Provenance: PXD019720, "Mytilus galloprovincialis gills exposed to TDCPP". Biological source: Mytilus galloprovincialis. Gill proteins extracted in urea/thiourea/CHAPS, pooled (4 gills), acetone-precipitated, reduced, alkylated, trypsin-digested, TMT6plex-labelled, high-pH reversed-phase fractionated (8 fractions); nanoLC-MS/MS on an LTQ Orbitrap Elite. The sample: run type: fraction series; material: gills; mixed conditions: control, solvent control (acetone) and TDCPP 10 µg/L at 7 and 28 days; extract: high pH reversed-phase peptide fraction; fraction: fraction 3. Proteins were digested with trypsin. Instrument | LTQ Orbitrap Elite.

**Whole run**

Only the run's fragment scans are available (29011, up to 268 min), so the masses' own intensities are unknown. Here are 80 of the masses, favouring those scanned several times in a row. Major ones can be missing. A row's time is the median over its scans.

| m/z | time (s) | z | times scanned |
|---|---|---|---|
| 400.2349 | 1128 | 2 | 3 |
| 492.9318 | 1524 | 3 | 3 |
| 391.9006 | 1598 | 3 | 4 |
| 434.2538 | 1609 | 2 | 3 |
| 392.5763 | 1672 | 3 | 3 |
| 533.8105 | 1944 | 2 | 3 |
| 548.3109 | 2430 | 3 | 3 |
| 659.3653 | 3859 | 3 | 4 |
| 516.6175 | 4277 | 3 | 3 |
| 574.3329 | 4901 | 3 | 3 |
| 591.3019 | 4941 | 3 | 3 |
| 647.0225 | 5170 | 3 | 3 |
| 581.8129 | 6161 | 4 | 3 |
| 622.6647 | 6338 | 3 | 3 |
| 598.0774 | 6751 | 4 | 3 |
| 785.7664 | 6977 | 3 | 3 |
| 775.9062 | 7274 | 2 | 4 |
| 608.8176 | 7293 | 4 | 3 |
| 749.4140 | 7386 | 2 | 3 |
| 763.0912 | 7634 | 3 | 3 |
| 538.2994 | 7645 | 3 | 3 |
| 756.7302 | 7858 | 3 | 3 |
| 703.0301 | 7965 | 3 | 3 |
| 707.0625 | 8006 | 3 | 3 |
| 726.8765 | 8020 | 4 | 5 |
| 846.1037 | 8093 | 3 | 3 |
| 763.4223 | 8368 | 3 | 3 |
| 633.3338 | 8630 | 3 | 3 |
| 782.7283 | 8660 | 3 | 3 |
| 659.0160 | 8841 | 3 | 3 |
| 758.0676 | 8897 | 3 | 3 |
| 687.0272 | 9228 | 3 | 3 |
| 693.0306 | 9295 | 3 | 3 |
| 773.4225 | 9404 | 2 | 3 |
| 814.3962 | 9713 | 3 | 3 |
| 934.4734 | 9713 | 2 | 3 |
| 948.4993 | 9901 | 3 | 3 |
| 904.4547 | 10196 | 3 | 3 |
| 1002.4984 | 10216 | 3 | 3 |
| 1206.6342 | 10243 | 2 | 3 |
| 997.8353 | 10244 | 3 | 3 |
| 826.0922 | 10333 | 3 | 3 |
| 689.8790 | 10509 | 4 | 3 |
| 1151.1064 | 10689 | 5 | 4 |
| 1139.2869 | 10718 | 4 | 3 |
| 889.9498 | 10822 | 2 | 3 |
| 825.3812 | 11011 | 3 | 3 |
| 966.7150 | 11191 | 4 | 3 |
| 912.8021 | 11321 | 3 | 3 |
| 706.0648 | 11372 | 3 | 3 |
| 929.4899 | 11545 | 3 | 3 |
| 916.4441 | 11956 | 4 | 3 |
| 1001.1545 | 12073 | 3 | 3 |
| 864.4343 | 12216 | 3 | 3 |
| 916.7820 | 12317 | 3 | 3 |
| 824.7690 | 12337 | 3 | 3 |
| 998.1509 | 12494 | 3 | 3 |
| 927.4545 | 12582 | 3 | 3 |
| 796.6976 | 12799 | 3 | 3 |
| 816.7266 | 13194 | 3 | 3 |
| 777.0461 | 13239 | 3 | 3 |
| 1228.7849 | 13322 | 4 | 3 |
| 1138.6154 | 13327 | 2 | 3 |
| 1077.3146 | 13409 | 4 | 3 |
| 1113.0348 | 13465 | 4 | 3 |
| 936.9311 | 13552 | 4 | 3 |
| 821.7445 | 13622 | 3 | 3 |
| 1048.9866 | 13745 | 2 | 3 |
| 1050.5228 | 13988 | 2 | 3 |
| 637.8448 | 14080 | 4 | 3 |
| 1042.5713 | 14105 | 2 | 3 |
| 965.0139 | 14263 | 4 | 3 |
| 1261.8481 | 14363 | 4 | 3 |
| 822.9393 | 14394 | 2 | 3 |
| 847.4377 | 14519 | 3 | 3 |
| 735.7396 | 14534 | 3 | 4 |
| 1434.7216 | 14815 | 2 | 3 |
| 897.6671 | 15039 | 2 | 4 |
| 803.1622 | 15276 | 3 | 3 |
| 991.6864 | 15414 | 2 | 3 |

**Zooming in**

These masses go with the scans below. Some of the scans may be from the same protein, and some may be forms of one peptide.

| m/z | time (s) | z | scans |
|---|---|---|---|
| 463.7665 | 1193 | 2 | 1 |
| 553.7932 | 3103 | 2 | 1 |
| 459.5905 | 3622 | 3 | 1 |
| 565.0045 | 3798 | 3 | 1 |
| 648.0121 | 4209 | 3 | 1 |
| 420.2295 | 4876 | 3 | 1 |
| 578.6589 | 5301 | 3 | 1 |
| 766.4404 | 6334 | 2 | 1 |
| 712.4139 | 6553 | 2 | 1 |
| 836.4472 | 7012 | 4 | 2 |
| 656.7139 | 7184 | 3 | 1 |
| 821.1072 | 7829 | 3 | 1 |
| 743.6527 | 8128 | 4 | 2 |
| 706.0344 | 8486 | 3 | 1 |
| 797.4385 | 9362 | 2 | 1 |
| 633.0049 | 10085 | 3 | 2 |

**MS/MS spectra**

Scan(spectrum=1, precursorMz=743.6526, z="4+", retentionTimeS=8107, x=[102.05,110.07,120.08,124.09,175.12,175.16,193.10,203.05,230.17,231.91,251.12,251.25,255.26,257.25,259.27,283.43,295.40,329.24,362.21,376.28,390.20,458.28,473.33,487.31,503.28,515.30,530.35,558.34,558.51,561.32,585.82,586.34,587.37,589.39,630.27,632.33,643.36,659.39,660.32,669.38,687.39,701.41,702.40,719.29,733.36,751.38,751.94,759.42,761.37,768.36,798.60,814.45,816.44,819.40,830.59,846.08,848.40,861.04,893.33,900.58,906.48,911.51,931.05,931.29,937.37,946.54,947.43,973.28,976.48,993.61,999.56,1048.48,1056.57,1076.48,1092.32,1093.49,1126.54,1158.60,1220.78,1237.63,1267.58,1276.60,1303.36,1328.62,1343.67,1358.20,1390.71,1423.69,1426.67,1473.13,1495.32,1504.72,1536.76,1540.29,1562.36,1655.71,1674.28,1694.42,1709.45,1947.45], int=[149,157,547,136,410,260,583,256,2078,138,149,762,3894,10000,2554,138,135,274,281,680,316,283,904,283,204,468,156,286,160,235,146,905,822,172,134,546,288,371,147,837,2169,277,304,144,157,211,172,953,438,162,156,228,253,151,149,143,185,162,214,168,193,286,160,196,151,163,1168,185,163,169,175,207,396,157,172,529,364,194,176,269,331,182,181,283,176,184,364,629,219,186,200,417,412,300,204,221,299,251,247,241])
Fragment annotation: imm. E = 102.05, imm. F = 120.08, whole tag = 230.17, b1 = 329.24, y1 = 376.28, b2 = 458.28, y2 = 473.33, a3 = 487.31, b3 = 515.30, y3 = 530.35, a4 = 558.34, b4 = 586.34, y4 = 587.37, a5 = 659.39, b5-18 = 669.38, b5 = 687.39, y5 = 702.40, y6 = 759.42, internal PTK(tmt)EE = 814.45, y7 = 906.48, internal PPTK(tmt)EE = 911.51
Sequence: (tmt)-VEGATPPPTK(tmt)EEIEEFGDGGPK(tmt) (99%)
Source protein: Death-associated protein 1 (MGAL_10B084403, A0A8B6H151)

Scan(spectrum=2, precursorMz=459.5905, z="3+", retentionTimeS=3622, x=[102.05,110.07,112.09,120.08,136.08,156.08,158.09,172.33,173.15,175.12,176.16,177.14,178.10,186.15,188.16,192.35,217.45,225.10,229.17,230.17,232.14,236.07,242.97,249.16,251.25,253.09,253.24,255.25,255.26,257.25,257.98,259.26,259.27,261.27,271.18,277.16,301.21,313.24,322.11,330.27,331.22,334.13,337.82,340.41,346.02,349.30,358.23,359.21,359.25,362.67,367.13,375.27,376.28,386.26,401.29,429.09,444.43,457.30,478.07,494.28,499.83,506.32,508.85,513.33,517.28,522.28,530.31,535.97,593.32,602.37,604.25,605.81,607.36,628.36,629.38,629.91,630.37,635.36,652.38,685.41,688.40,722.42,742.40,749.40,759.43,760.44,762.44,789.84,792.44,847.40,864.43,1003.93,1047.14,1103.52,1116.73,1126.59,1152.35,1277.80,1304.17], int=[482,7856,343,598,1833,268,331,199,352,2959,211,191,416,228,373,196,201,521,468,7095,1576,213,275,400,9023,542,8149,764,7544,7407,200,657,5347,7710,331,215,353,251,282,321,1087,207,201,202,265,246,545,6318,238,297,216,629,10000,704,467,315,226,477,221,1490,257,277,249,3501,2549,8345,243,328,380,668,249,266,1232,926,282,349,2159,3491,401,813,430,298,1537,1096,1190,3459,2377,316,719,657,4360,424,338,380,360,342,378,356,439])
Fragment annotation: imm. E = 102.05, imm. H = 110.07, imm. Y = 136.08, whole tag = 230.17, a1 = 331.22, b1 = 359.21, y1-17 = 359.25, internal NDH = 367.13, y1 = 376.28, a2 = 494.28, y2 = 513.33, b2 = 522.28, a3 = 607.36, y3 = 628.36, b3 = 635.36, y4 = 742.40, b4 = 749.40, b5-17 = 847.40, b5 = 864.43
Sequence: (tmt)-EYLNDHK(tmt) (99%)
Source protein: EF-hand domain-containing protein (MGAL_10B030447, A0A8B6F888)

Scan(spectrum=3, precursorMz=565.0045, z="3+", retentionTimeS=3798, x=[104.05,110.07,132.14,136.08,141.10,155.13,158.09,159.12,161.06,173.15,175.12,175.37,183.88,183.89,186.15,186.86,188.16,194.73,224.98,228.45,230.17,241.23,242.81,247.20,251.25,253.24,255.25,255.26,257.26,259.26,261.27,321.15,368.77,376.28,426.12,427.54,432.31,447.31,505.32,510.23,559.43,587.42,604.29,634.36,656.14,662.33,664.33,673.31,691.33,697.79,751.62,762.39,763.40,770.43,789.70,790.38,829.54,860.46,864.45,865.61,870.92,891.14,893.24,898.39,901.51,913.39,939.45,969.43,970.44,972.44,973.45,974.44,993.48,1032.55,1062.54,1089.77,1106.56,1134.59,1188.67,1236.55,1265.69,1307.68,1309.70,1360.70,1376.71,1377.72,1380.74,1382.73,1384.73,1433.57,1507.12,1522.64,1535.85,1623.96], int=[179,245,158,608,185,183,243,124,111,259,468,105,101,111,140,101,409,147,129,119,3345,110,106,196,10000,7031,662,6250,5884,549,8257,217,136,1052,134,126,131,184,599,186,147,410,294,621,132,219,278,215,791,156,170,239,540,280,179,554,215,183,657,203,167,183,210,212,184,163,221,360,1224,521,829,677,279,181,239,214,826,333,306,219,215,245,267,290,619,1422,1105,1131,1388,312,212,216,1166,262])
Fragment annotation: whole tag = 230.17, y1 = 376.28, y2 = 505.32, a1 = 559.43, b1 = 587.42, y3 = 634.36, y4 = 763.40, b3 = 829.54, y5 = 864.45, y6 = 993.48, y7 = 1106.56, b6 = 1188.67
Sequence: (tmt)-K(tmt)LETEEEK(tmt) (90%)
Source protein: Dynein regulatory complex subunit 2 (MGAL_10B079140, A0A8B6DBU9)

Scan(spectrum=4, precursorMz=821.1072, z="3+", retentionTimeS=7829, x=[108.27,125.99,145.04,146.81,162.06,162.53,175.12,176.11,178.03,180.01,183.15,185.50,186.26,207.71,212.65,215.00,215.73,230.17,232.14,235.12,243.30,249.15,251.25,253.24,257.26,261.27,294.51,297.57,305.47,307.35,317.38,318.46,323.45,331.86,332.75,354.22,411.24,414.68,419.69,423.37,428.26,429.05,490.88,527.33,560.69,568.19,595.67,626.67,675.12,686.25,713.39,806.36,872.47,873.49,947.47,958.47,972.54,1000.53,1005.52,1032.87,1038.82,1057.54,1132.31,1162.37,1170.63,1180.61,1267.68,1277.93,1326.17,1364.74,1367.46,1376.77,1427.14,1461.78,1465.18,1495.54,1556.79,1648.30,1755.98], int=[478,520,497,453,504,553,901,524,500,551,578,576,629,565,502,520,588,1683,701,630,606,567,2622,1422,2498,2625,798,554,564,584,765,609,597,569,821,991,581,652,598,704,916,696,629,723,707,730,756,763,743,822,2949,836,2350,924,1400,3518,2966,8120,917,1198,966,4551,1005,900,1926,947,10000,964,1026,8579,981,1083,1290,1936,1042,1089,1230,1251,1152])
Fragment annotation: y1 = 175.12, whole tag = 230.17, y3-17 = 354.22, y4-17 = 411.24, y4 = 428.26, y5 = 527.33, y7 = 713.39, b5 = 872.47, y9 = 958.47, a6 = 972.54, b6 = 1000.53, y10 = 1057.54, y11 = 1170.63, y12 = 1267.68, y13 = 1364.74, y14 = 1461.78
Sequence: (tmt)-LRDEEQPPPIVNMGEVGPVR (99%)
Source protein: Protein transport protein SEC24 (MGAL_10B011576, A0A8B6CK18)

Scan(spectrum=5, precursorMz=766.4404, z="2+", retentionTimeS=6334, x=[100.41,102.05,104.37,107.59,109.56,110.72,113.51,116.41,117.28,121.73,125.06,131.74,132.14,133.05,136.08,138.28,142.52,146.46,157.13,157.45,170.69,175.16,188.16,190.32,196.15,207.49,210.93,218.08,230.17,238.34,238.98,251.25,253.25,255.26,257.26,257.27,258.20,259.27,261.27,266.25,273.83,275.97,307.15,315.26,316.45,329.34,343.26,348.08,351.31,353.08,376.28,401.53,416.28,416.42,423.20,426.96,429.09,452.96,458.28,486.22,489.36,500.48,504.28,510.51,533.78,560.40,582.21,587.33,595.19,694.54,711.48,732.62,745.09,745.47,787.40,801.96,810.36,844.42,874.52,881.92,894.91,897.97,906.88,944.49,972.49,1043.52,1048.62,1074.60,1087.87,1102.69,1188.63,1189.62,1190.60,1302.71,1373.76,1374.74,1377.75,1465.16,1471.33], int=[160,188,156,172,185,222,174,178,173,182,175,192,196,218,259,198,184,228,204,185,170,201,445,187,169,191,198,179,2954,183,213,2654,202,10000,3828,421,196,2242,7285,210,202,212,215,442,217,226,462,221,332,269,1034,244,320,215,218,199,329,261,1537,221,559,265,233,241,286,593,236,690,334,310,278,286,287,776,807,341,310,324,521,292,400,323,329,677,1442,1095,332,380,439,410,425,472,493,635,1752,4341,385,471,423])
Fragment annotation: imm. E = 102.05, whole tag = 230.17, a1 = 315.26, b1 = 343.26, y1 = 376.28, b2 = 458.28, y2 = 489.36, y3 = 560.40, b3 = 587.33, y5 = 745.47, b5 = 787.40, b6 = 844.42, y6 = 874.52, a7 = 944.49, b7 = 972.49, b8 = 1043.52, y8 = 1074.60, y9 = 1189.62
Sequence: (tmt)-LDEAEGQALK(tmt) (99%)
Source protein: Myosin heavy chain 6/7 (MGAL_10B042719, A0A8B6H9X2)

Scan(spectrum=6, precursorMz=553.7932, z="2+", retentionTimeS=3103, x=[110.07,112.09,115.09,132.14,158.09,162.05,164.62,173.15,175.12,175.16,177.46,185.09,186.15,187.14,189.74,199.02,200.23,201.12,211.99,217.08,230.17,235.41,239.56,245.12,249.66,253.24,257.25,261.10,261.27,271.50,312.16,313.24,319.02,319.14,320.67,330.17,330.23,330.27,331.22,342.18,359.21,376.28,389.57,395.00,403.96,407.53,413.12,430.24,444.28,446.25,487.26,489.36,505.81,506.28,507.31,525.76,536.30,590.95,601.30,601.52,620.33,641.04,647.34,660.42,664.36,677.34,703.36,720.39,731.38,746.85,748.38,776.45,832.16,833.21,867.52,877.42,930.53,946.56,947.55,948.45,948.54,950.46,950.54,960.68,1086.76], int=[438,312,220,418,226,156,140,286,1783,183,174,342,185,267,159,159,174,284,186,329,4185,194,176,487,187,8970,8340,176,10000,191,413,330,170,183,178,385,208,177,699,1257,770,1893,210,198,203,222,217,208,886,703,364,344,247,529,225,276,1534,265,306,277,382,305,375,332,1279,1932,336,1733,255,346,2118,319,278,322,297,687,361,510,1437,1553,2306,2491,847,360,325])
Fragment annotation: imm. R-17 = 112.09, y1-17 = 158.09, y1 = 175.12, whole tag = 230.17, y2-17 = 245.12, a1 = 331.22, y3-17 = 342.18, b1 = 359.21, y4 = 430.24, y5 = 487.26, b2 = 506.28, y6 = 601.30, b3 = 620.33, b4 = 677.34, a5 = 720.39, b5 = 748.38
Sequence: (tmt)-EFNGAPSR (90%)
Source protein: Heterogeneous nuclear ribonucleoprotein G (MGAL_10B022968, A0A8B6DM48)

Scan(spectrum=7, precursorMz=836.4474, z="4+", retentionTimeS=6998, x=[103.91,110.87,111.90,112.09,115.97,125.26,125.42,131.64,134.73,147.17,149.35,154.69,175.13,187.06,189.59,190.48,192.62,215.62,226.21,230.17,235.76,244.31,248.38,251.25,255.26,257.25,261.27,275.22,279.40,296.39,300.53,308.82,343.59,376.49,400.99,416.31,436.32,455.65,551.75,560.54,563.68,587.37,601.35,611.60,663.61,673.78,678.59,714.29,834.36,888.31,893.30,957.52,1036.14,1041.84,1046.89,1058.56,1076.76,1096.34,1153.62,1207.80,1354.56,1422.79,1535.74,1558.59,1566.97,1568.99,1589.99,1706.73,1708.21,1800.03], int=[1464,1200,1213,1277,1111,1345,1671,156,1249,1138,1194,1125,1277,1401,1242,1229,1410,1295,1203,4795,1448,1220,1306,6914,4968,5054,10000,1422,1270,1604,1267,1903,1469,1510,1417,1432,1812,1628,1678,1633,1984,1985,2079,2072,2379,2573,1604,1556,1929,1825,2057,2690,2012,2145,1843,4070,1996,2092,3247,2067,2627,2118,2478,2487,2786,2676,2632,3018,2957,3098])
Relative to scan 1, this peptide measures about 371.18 Da heavier. The peaks in common include scan 1's y4. Shifted by that mass: scan 1's b4 to 957.52 (b7 here), b5 to 1058.56 (b8 here).
Fragment annotation: whole tag = 230.17, y4 = 587.37, b3 = 601.35, b7 = 957.52, b8 = 1058.56, y12 = 1535.74
Sequence: NEK(tmt)VEGATPPPTK(tmt)EEIEEFGDGGPK(tmt) (60%)
Source protein: Death-associated protein 1 (MGAL_10B084403, A0A8B6H151), if the peptide is right

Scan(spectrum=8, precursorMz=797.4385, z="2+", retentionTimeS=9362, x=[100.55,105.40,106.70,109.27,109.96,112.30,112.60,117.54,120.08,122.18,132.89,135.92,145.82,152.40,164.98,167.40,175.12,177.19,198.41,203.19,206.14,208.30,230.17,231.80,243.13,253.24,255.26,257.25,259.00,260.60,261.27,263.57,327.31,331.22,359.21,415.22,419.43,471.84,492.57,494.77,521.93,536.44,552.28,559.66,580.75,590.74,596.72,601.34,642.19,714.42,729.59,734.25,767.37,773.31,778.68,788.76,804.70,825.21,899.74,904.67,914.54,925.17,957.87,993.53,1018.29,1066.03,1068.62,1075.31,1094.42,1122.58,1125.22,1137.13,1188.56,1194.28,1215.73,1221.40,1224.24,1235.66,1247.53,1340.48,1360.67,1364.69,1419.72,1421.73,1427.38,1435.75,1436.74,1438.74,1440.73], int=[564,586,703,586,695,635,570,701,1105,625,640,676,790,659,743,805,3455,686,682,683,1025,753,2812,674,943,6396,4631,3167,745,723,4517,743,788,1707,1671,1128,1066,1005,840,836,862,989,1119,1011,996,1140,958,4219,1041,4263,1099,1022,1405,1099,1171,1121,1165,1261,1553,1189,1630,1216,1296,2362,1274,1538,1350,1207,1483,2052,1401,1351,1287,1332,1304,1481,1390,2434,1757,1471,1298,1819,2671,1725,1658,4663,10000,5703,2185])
Fragment annotation: imm. F = 120.08, y1 = 175.12, whole tag = 230.17, a1 = 331.22, b1 = 359.21, y4 = 552.28, b3 = 601.34, b4 = 714.42, y6 = 767.37, b6 = 914.54, y8 = 993.53, y9 = 1122.58, y10 = 1235.66
Sequence: (tmt)-EIEILSQTFER (99%)
Source protein: Dynein regulatory complex subunit 2 (MGAL_10B079140, A0A8B6DBU9)

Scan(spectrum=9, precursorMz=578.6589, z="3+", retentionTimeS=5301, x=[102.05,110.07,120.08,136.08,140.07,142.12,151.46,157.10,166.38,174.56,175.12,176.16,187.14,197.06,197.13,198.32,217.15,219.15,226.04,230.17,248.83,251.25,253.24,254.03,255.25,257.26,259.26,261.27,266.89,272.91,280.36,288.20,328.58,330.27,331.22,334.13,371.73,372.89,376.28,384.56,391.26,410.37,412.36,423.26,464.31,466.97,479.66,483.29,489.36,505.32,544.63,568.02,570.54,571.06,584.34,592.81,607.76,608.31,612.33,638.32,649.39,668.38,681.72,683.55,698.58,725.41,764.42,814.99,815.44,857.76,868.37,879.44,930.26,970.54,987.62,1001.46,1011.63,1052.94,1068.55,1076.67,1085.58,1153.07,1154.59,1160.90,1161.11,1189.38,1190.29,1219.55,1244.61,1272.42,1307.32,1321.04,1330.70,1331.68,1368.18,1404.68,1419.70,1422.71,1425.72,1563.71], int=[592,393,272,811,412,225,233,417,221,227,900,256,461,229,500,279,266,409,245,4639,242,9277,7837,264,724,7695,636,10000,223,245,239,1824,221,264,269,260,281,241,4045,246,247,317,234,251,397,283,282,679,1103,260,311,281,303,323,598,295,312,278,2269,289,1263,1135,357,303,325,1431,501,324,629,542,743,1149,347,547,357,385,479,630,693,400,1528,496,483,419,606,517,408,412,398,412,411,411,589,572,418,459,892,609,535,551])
Fragment annotation: imm. E = 102.05, whole tag = 230.17, y1 = 376.28, b2-17 = 483.29, y2 = 489.36, b3-17 = 612.33, y3 = 649.39, b4-17 = 725.41, y4 = 764.42, y5 = 879.44, b6 = 970.54, b7-17 = 1068.55, b7 = 1085.58
Sequence: (tmt)-NREILDDC(cam)IK(tmt) (90%)
Source protein: Programmed cell death 6-interacting protein (MGAL_10B068196, A0A8B6D9E3)

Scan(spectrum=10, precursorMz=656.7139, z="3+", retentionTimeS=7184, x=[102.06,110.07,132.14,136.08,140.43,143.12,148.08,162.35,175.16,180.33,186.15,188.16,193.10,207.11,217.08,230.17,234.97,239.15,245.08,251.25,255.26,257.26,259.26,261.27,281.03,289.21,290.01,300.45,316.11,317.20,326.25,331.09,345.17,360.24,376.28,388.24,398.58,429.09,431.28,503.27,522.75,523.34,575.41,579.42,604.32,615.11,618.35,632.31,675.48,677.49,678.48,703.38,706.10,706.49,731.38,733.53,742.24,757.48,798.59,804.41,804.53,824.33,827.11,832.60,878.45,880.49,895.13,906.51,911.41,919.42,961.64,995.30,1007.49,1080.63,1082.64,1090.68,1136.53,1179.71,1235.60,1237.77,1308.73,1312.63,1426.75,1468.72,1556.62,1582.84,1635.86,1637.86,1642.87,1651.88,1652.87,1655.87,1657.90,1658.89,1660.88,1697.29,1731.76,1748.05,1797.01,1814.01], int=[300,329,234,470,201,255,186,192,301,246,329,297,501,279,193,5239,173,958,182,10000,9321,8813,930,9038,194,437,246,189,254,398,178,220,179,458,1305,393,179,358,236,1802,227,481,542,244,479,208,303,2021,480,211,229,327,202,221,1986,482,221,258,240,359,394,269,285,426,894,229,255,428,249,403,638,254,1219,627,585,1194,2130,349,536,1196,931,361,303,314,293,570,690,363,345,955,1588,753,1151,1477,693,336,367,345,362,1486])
Fragment annotation: imm. E = 102.06, whole tag = 230.17, a1 = 289.21, b1 = 317.20, a2 = 360.24, y1 = 376.28, b2 = 388.24, b3 = 503.27, a4 = 604.32, b4 = 632.31, a5 = 703.38, b5 = 731.38, y2 = 733.53, y3 = 832.60, b6 = 878.45, y4 = 961.64, b7 = 1007.49, y5 = 1090.68, b8 = 1136.53, b9 = 1235.60, y6 = 1237.77
Sequence: (tmt)-SADEVFEEVK(tmt)K(tmt) (99%)
Source protein: UMP-CMP kinase (MGAL_10B055101, A0A8B6DMU9)

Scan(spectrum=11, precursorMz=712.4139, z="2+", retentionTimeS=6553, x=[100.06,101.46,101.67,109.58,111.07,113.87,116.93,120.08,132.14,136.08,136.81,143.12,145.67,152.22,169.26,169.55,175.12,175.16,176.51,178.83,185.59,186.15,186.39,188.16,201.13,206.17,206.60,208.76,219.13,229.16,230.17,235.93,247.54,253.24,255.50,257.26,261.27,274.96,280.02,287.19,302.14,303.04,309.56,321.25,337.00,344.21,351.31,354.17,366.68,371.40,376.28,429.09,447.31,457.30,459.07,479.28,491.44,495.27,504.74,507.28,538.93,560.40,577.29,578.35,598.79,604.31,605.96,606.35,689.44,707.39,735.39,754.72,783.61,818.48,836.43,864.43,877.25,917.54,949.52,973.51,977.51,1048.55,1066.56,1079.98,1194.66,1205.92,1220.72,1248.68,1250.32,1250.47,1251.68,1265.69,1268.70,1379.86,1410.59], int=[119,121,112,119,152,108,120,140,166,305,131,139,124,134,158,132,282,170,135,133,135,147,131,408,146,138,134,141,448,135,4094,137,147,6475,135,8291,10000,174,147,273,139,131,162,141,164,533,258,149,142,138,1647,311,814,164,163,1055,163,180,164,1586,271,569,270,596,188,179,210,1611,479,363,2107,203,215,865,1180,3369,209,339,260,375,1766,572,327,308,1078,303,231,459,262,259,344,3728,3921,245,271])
Fragment annotation: imm. Y = 136.08, whole tag = 230.17, b1 = 287.19, b2 = 344.21, y1 = 376.28, y2 = 447.31, a3 = 479.28, b3 = 507.28, y3 = 560.40, a4 = 578.35, b4 = 606.35, y4 = 689.44, a5 = 707.39, b5 = 735.39, y5 = 818.48, a6 = 836.43, b6 = 864.43, y6 = 917.54, a7 = 949.52, b7 = 977.51, b8 = 1048.55
Sequence: (tmt)-GGYVEELAK(tmt) (99%)
Source protein: beta-N-acetylhexosaminidase (B0FN50)

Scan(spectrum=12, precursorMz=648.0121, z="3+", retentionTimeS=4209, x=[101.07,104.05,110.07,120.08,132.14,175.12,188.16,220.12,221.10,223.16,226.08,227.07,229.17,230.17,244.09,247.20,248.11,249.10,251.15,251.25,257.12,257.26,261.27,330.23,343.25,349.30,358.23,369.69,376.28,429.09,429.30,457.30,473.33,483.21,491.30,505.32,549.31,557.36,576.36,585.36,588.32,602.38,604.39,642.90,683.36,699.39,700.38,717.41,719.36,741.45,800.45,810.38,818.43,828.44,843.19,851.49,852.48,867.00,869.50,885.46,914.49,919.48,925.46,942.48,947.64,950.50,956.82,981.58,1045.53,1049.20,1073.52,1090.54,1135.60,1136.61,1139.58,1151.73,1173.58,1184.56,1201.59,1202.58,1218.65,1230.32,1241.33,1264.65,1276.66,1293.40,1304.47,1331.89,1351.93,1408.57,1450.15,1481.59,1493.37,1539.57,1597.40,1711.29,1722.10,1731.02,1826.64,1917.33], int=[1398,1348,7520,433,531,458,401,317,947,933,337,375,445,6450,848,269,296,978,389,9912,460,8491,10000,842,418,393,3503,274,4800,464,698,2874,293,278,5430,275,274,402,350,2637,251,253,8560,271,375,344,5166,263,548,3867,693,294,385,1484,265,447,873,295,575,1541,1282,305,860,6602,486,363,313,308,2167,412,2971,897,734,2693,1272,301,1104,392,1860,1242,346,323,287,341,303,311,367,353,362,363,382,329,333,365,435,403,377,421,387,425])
Fragment annotation: imm. Q = 101.07, imm. M = 104.05, imm. H = 110.07, internal HL-28 = 223.16, whole tag = 230.17, internal QD = 244.09, internal HL = 251.15, a1 = 330.23, b1 = 358.23, y1 = 376.28, a2 = 429.30, b2 = 457.30, y2 = 491.30, a3 = 557.36, b3 = 585.36, y3 = 604.39, b4-17 = 683.36, b4 = 700.38, y4 = 741.45, a5 = 800.45, b5 = 828.44, y5-17 = 852.48, y5 = 869.50, b6 = 885.46, a7 = 914.49, b7-17 = 925.46, b7 = 942.48, a8 = 1045.53, b8 = 1073.52, a9 = 1173.58, b9-17 = 1184.56, b9 = 1201.59
Sequence: (tmt)-QVQDQGGMQHLDK(tmt) (99%)
Source protein: Programmed cell death 6-interacting protein (MGAL_10B068196, A0A8B6D9E3)

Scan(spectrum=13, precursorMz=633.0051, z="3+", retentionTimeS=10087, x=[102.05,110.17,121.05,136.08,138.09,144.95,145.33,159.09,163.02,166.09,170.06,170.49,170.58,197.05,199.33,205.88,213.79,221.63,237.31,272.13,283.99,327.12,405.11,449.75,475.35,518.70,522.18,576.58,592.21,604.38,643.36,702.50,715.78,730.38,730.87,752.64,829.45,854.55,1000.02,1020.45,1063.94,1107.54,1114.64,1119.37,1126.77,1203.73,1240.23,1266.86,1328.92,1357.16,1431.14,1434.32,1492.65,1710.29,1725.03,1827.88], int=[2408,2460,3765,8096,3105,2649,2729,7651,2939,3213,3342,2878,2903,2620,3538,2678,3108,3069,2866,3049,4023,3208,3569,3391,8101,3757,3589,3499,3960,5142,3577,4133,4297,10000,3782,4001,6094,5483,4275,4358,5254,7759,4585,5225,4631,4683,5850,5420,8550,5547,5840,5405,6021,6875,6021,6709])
Fragment annotation: imm. E = 102.05, imm. Y = 136.08, imm. W = 159.09, y2 = 475.35, y3 = 604.38, b4 = 730.38, b5 = 829.45, b7 = 1107.54
Sequence: (tmt)-LEEEVYDWEVK(tmt) (65%)
Source protein: Troponin I (MGAL_10B028656, A0A8B6HST1), if the peptide is right

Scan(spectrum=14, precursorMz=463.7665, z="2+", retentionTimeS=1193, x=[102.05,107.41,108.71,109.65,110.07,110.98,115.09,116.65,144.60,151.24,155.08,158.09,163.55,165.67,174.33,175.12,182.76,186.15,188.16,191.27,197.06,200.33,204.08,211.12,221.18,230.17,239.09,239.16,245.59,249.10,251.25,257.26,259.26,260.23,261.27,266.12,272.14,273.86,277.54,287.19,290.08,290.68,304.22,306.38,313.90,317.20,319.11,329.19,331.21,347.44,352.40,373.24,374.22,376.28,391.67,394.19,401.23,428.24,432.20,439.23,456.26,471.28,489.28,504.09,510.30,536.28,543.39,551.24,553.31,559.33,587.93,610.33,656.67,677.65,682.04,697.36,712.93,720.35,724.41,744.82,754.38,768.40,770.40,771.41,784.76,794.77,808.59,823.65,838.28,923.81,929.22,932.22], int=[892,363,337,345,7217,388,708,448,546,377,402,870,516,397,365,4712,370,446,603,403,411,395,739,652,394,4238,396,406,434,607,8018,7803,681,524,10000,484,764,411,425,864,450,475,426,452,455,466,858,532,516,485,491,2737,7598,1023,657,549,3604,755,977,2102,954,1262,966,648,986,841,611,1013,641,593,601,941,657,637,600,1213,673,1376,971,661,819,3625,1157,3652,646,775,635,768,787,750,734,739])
Fragment annotation: nothing assigned
Sequence: no confident match

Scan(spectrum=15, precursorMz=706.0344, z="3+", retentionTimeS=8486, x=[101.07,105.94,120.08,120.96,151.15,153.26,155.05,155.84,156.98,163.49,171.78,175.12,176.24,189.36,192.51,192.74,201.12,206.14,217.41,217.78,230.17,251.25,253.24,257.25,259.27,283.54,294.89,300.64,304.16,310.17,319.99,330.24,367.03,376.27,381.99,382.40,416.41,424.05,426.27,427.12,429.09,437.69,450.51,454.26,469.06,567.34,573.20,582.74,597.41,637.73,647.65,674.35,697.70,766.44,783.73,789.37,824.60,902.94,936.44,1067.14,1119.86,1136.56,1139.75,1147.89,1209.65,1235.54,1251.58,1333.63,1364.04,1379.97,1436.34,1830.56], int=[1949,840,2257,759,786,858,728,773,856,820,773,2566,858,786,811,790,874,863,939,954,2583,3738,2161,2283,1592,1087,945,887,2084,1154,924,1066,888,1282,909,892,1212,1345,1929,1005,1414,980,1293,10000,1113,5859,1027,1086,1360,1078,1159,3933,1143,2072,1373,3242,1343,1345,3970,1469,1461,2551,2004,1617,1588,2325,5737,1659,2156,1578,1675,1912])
Fragment annotation: imm. Q = 101.07, imm. F = 120.08, y1 = 175.12, whole tag = 230.17, y2 = 304.16, a2 = 426.27, b2 = 454.26, b3 = 567.34, y5 = 674.35, b5 = 766.44, y6 = 789.37, y7 = 936.44, y9 = 1136.56, y10 = 1251.58, y11-17 = 1333.63
Sequence: (tmt)-SHLQAVDSLFDIQEER (99%)
Source protein: Dynein regulatory complex subunit 2 (MGAL_10B079140, A0A8B6DBU9)

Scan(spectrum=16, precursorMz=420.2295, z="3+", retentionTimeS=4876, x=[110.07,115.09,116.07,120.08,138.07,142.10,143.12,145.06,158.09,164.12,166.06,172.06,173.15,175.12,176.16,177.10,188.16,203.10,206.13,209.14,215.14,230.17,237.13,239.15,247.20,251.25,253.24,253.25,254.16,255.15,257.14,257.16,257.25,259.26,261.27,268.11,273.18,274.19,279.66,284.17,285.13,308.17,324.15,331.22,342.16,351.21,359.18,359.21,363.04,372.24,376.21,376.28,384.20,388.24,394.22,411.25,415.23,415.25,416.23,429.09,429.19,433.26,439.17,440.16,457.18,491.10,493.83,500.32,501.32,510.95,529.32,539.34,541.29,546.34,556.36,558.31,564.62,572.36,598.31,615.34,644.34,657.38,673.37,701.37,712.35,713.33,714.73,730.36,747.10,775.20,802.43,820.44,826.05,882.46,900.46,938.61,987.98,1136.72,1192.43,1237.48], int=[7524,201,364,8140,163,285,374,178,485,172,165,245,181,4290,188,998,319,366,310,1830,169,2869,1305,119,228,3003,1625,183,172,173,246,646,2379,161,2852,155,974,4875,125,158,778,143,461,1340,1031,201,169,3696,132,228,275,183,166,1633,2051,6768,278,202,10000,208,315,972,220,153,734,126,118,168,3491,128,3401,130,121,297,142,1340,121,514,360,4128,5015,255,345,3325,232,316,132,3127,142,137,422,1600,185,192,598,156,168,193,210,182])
Fragment annotation: imm. H = 110.07, imm. F = 120.08, y1-17 = 158.09, y1 = 175.12, y3^2 = 206.13, internal HV-28 = 209.14, whole tag = 230.17, internal HV = 237.13, internal FH-28 = 257.14, y2-17 = 257.16, y2 = 274.19, y4^2 = 279.66, internal FH = 285.13, y5^2 = 308.17, a1 = 331.22, internal GFH = 342.16, b1 = 359.21, internal FHV = 384.20, a2 = 388.24, y3-17 = 394.22, y3 = 411.25, b2 = 416.23, internal DGFH = 457.18, a3 = 501.32, b3 = 529.32, y4-17 = 541.29, y4 = 558.31, y5-17 = 598.31, y5 = 615.34, b4 = 644.34, a5 = 673.37, b5 = 701.37, y6-18 = 712.35, y6-17 = 713.33, y6 = 730.36, y8-18 = 882.46, y8 = 900.46
Sequence: (tmt)-EGIDGFHVR (99%)
Source protein: Solute carrier family 3 (Neutral and basic amino acid transporter), member 1 (MGAL_10B091771, A0A8B6HKA7)

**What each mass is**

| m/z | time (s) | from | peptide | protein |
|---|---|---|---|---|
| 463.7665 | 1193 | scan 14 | not assigned | - |
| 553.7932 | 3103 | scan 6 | (tmt)-EFNGAPSR | Heterogeneous nuclear ribonucleoprotein G (A0A8B6DM48) |
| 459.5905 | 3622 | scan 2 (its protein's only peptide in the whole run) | (tmt)-EYLNDHK(tmt) | EF-hand domain-containing protein (A0A8B6F888) (rests on one peptide) |
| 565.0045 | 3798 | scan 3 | (tmt)-K(tmt)LETEEEK(tmt) | Dynein regulatory complex subunit 2 (A0A8B6DBU9) |
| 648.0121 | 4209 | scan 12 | (tmt)-QVQDQGGMQHLDK(tmt) | Programmed cell death 6-interacting protein (A0A8B6D9E3) |
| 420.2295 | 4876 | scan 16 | (tmt)-EGIDGFHVR | Solute carrier family 3 (Neutral and basic amino acid transporter), member 1 (A0A8B6HKA7) |
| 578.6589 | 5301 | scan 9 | (tmt)-NREILDDC(cam)IK(tmt) | Programmed cell death 6-interacting protein (A0A8B6D9E3) |
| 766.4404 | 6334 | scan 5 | (tmt)-LDEAEGQALK(tmt) | Myosin heavy chain 6/7 (A0A8B6H9X2) |
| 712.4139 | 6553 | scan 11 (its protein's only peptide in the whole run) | (tmt)-GGYVEELAK(tmt) | beta-N-acetylhexosaminidase (B0FN50) (rests on one peptide) |
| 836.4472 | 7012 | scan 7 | NEK(tmt)VEGATPPPTK(tmt)EEIEEFGDGGPK(tmt) (uncertain) | Death-associated protein 1 (A0A8B6H151), if the peptide is right |
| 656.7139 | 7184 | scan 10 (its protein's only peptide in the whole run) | (tmt)-SADEVFEEVK(tmt)K(tmt) | UMP-CMP kinase (A0A8B6DMU9) (rests on one peptide) |
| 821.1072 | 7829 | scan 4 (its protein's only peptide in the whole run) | (tmt)-LRDEEQPPPIVNMGEVGPVR | Protein transport protein SEC24 (A0A8B6CK18) (rests on one peptide) |
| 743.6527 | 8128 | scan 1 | (tmt)-VEGATPPPTK(tmt)EEIEEFGDGGPK(tmt) | Death-associated protein 1 (A0A8B6H151) |
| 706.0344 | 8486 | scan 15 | (tmt)-SHLQAVDSLFDIQEER | Dynein regulatory complex subunit 2 (A0A8B6DBU9) |
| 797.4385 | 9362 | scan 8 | (tmt)-EIEILSQTFER | Dynein regulatory complex subunit 2 (A0A8B6DBU9) |
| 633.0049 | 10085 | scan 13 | (tmt)-LEEEVYDWEVK(tmt) (uncertain) | Troponin I (A0A8B6HST1), if the peptide is right |

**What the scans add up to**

- Scans 3, 8 and 15: 3 peptides of Dynein regulatory complex subunit 2 (MGAL_10B079140, A0A8B6DBU9). These scans cover residues 85-95, 124-139 and 360-367 of its 502 residues.
- Scans 9 and 12: 2 peptides of Programmed cell death 6-interacting protein (MGAL_10B068196, A0A8B6D9E3). These scans cover residues 426-438 and 450-459 of its 883 residues.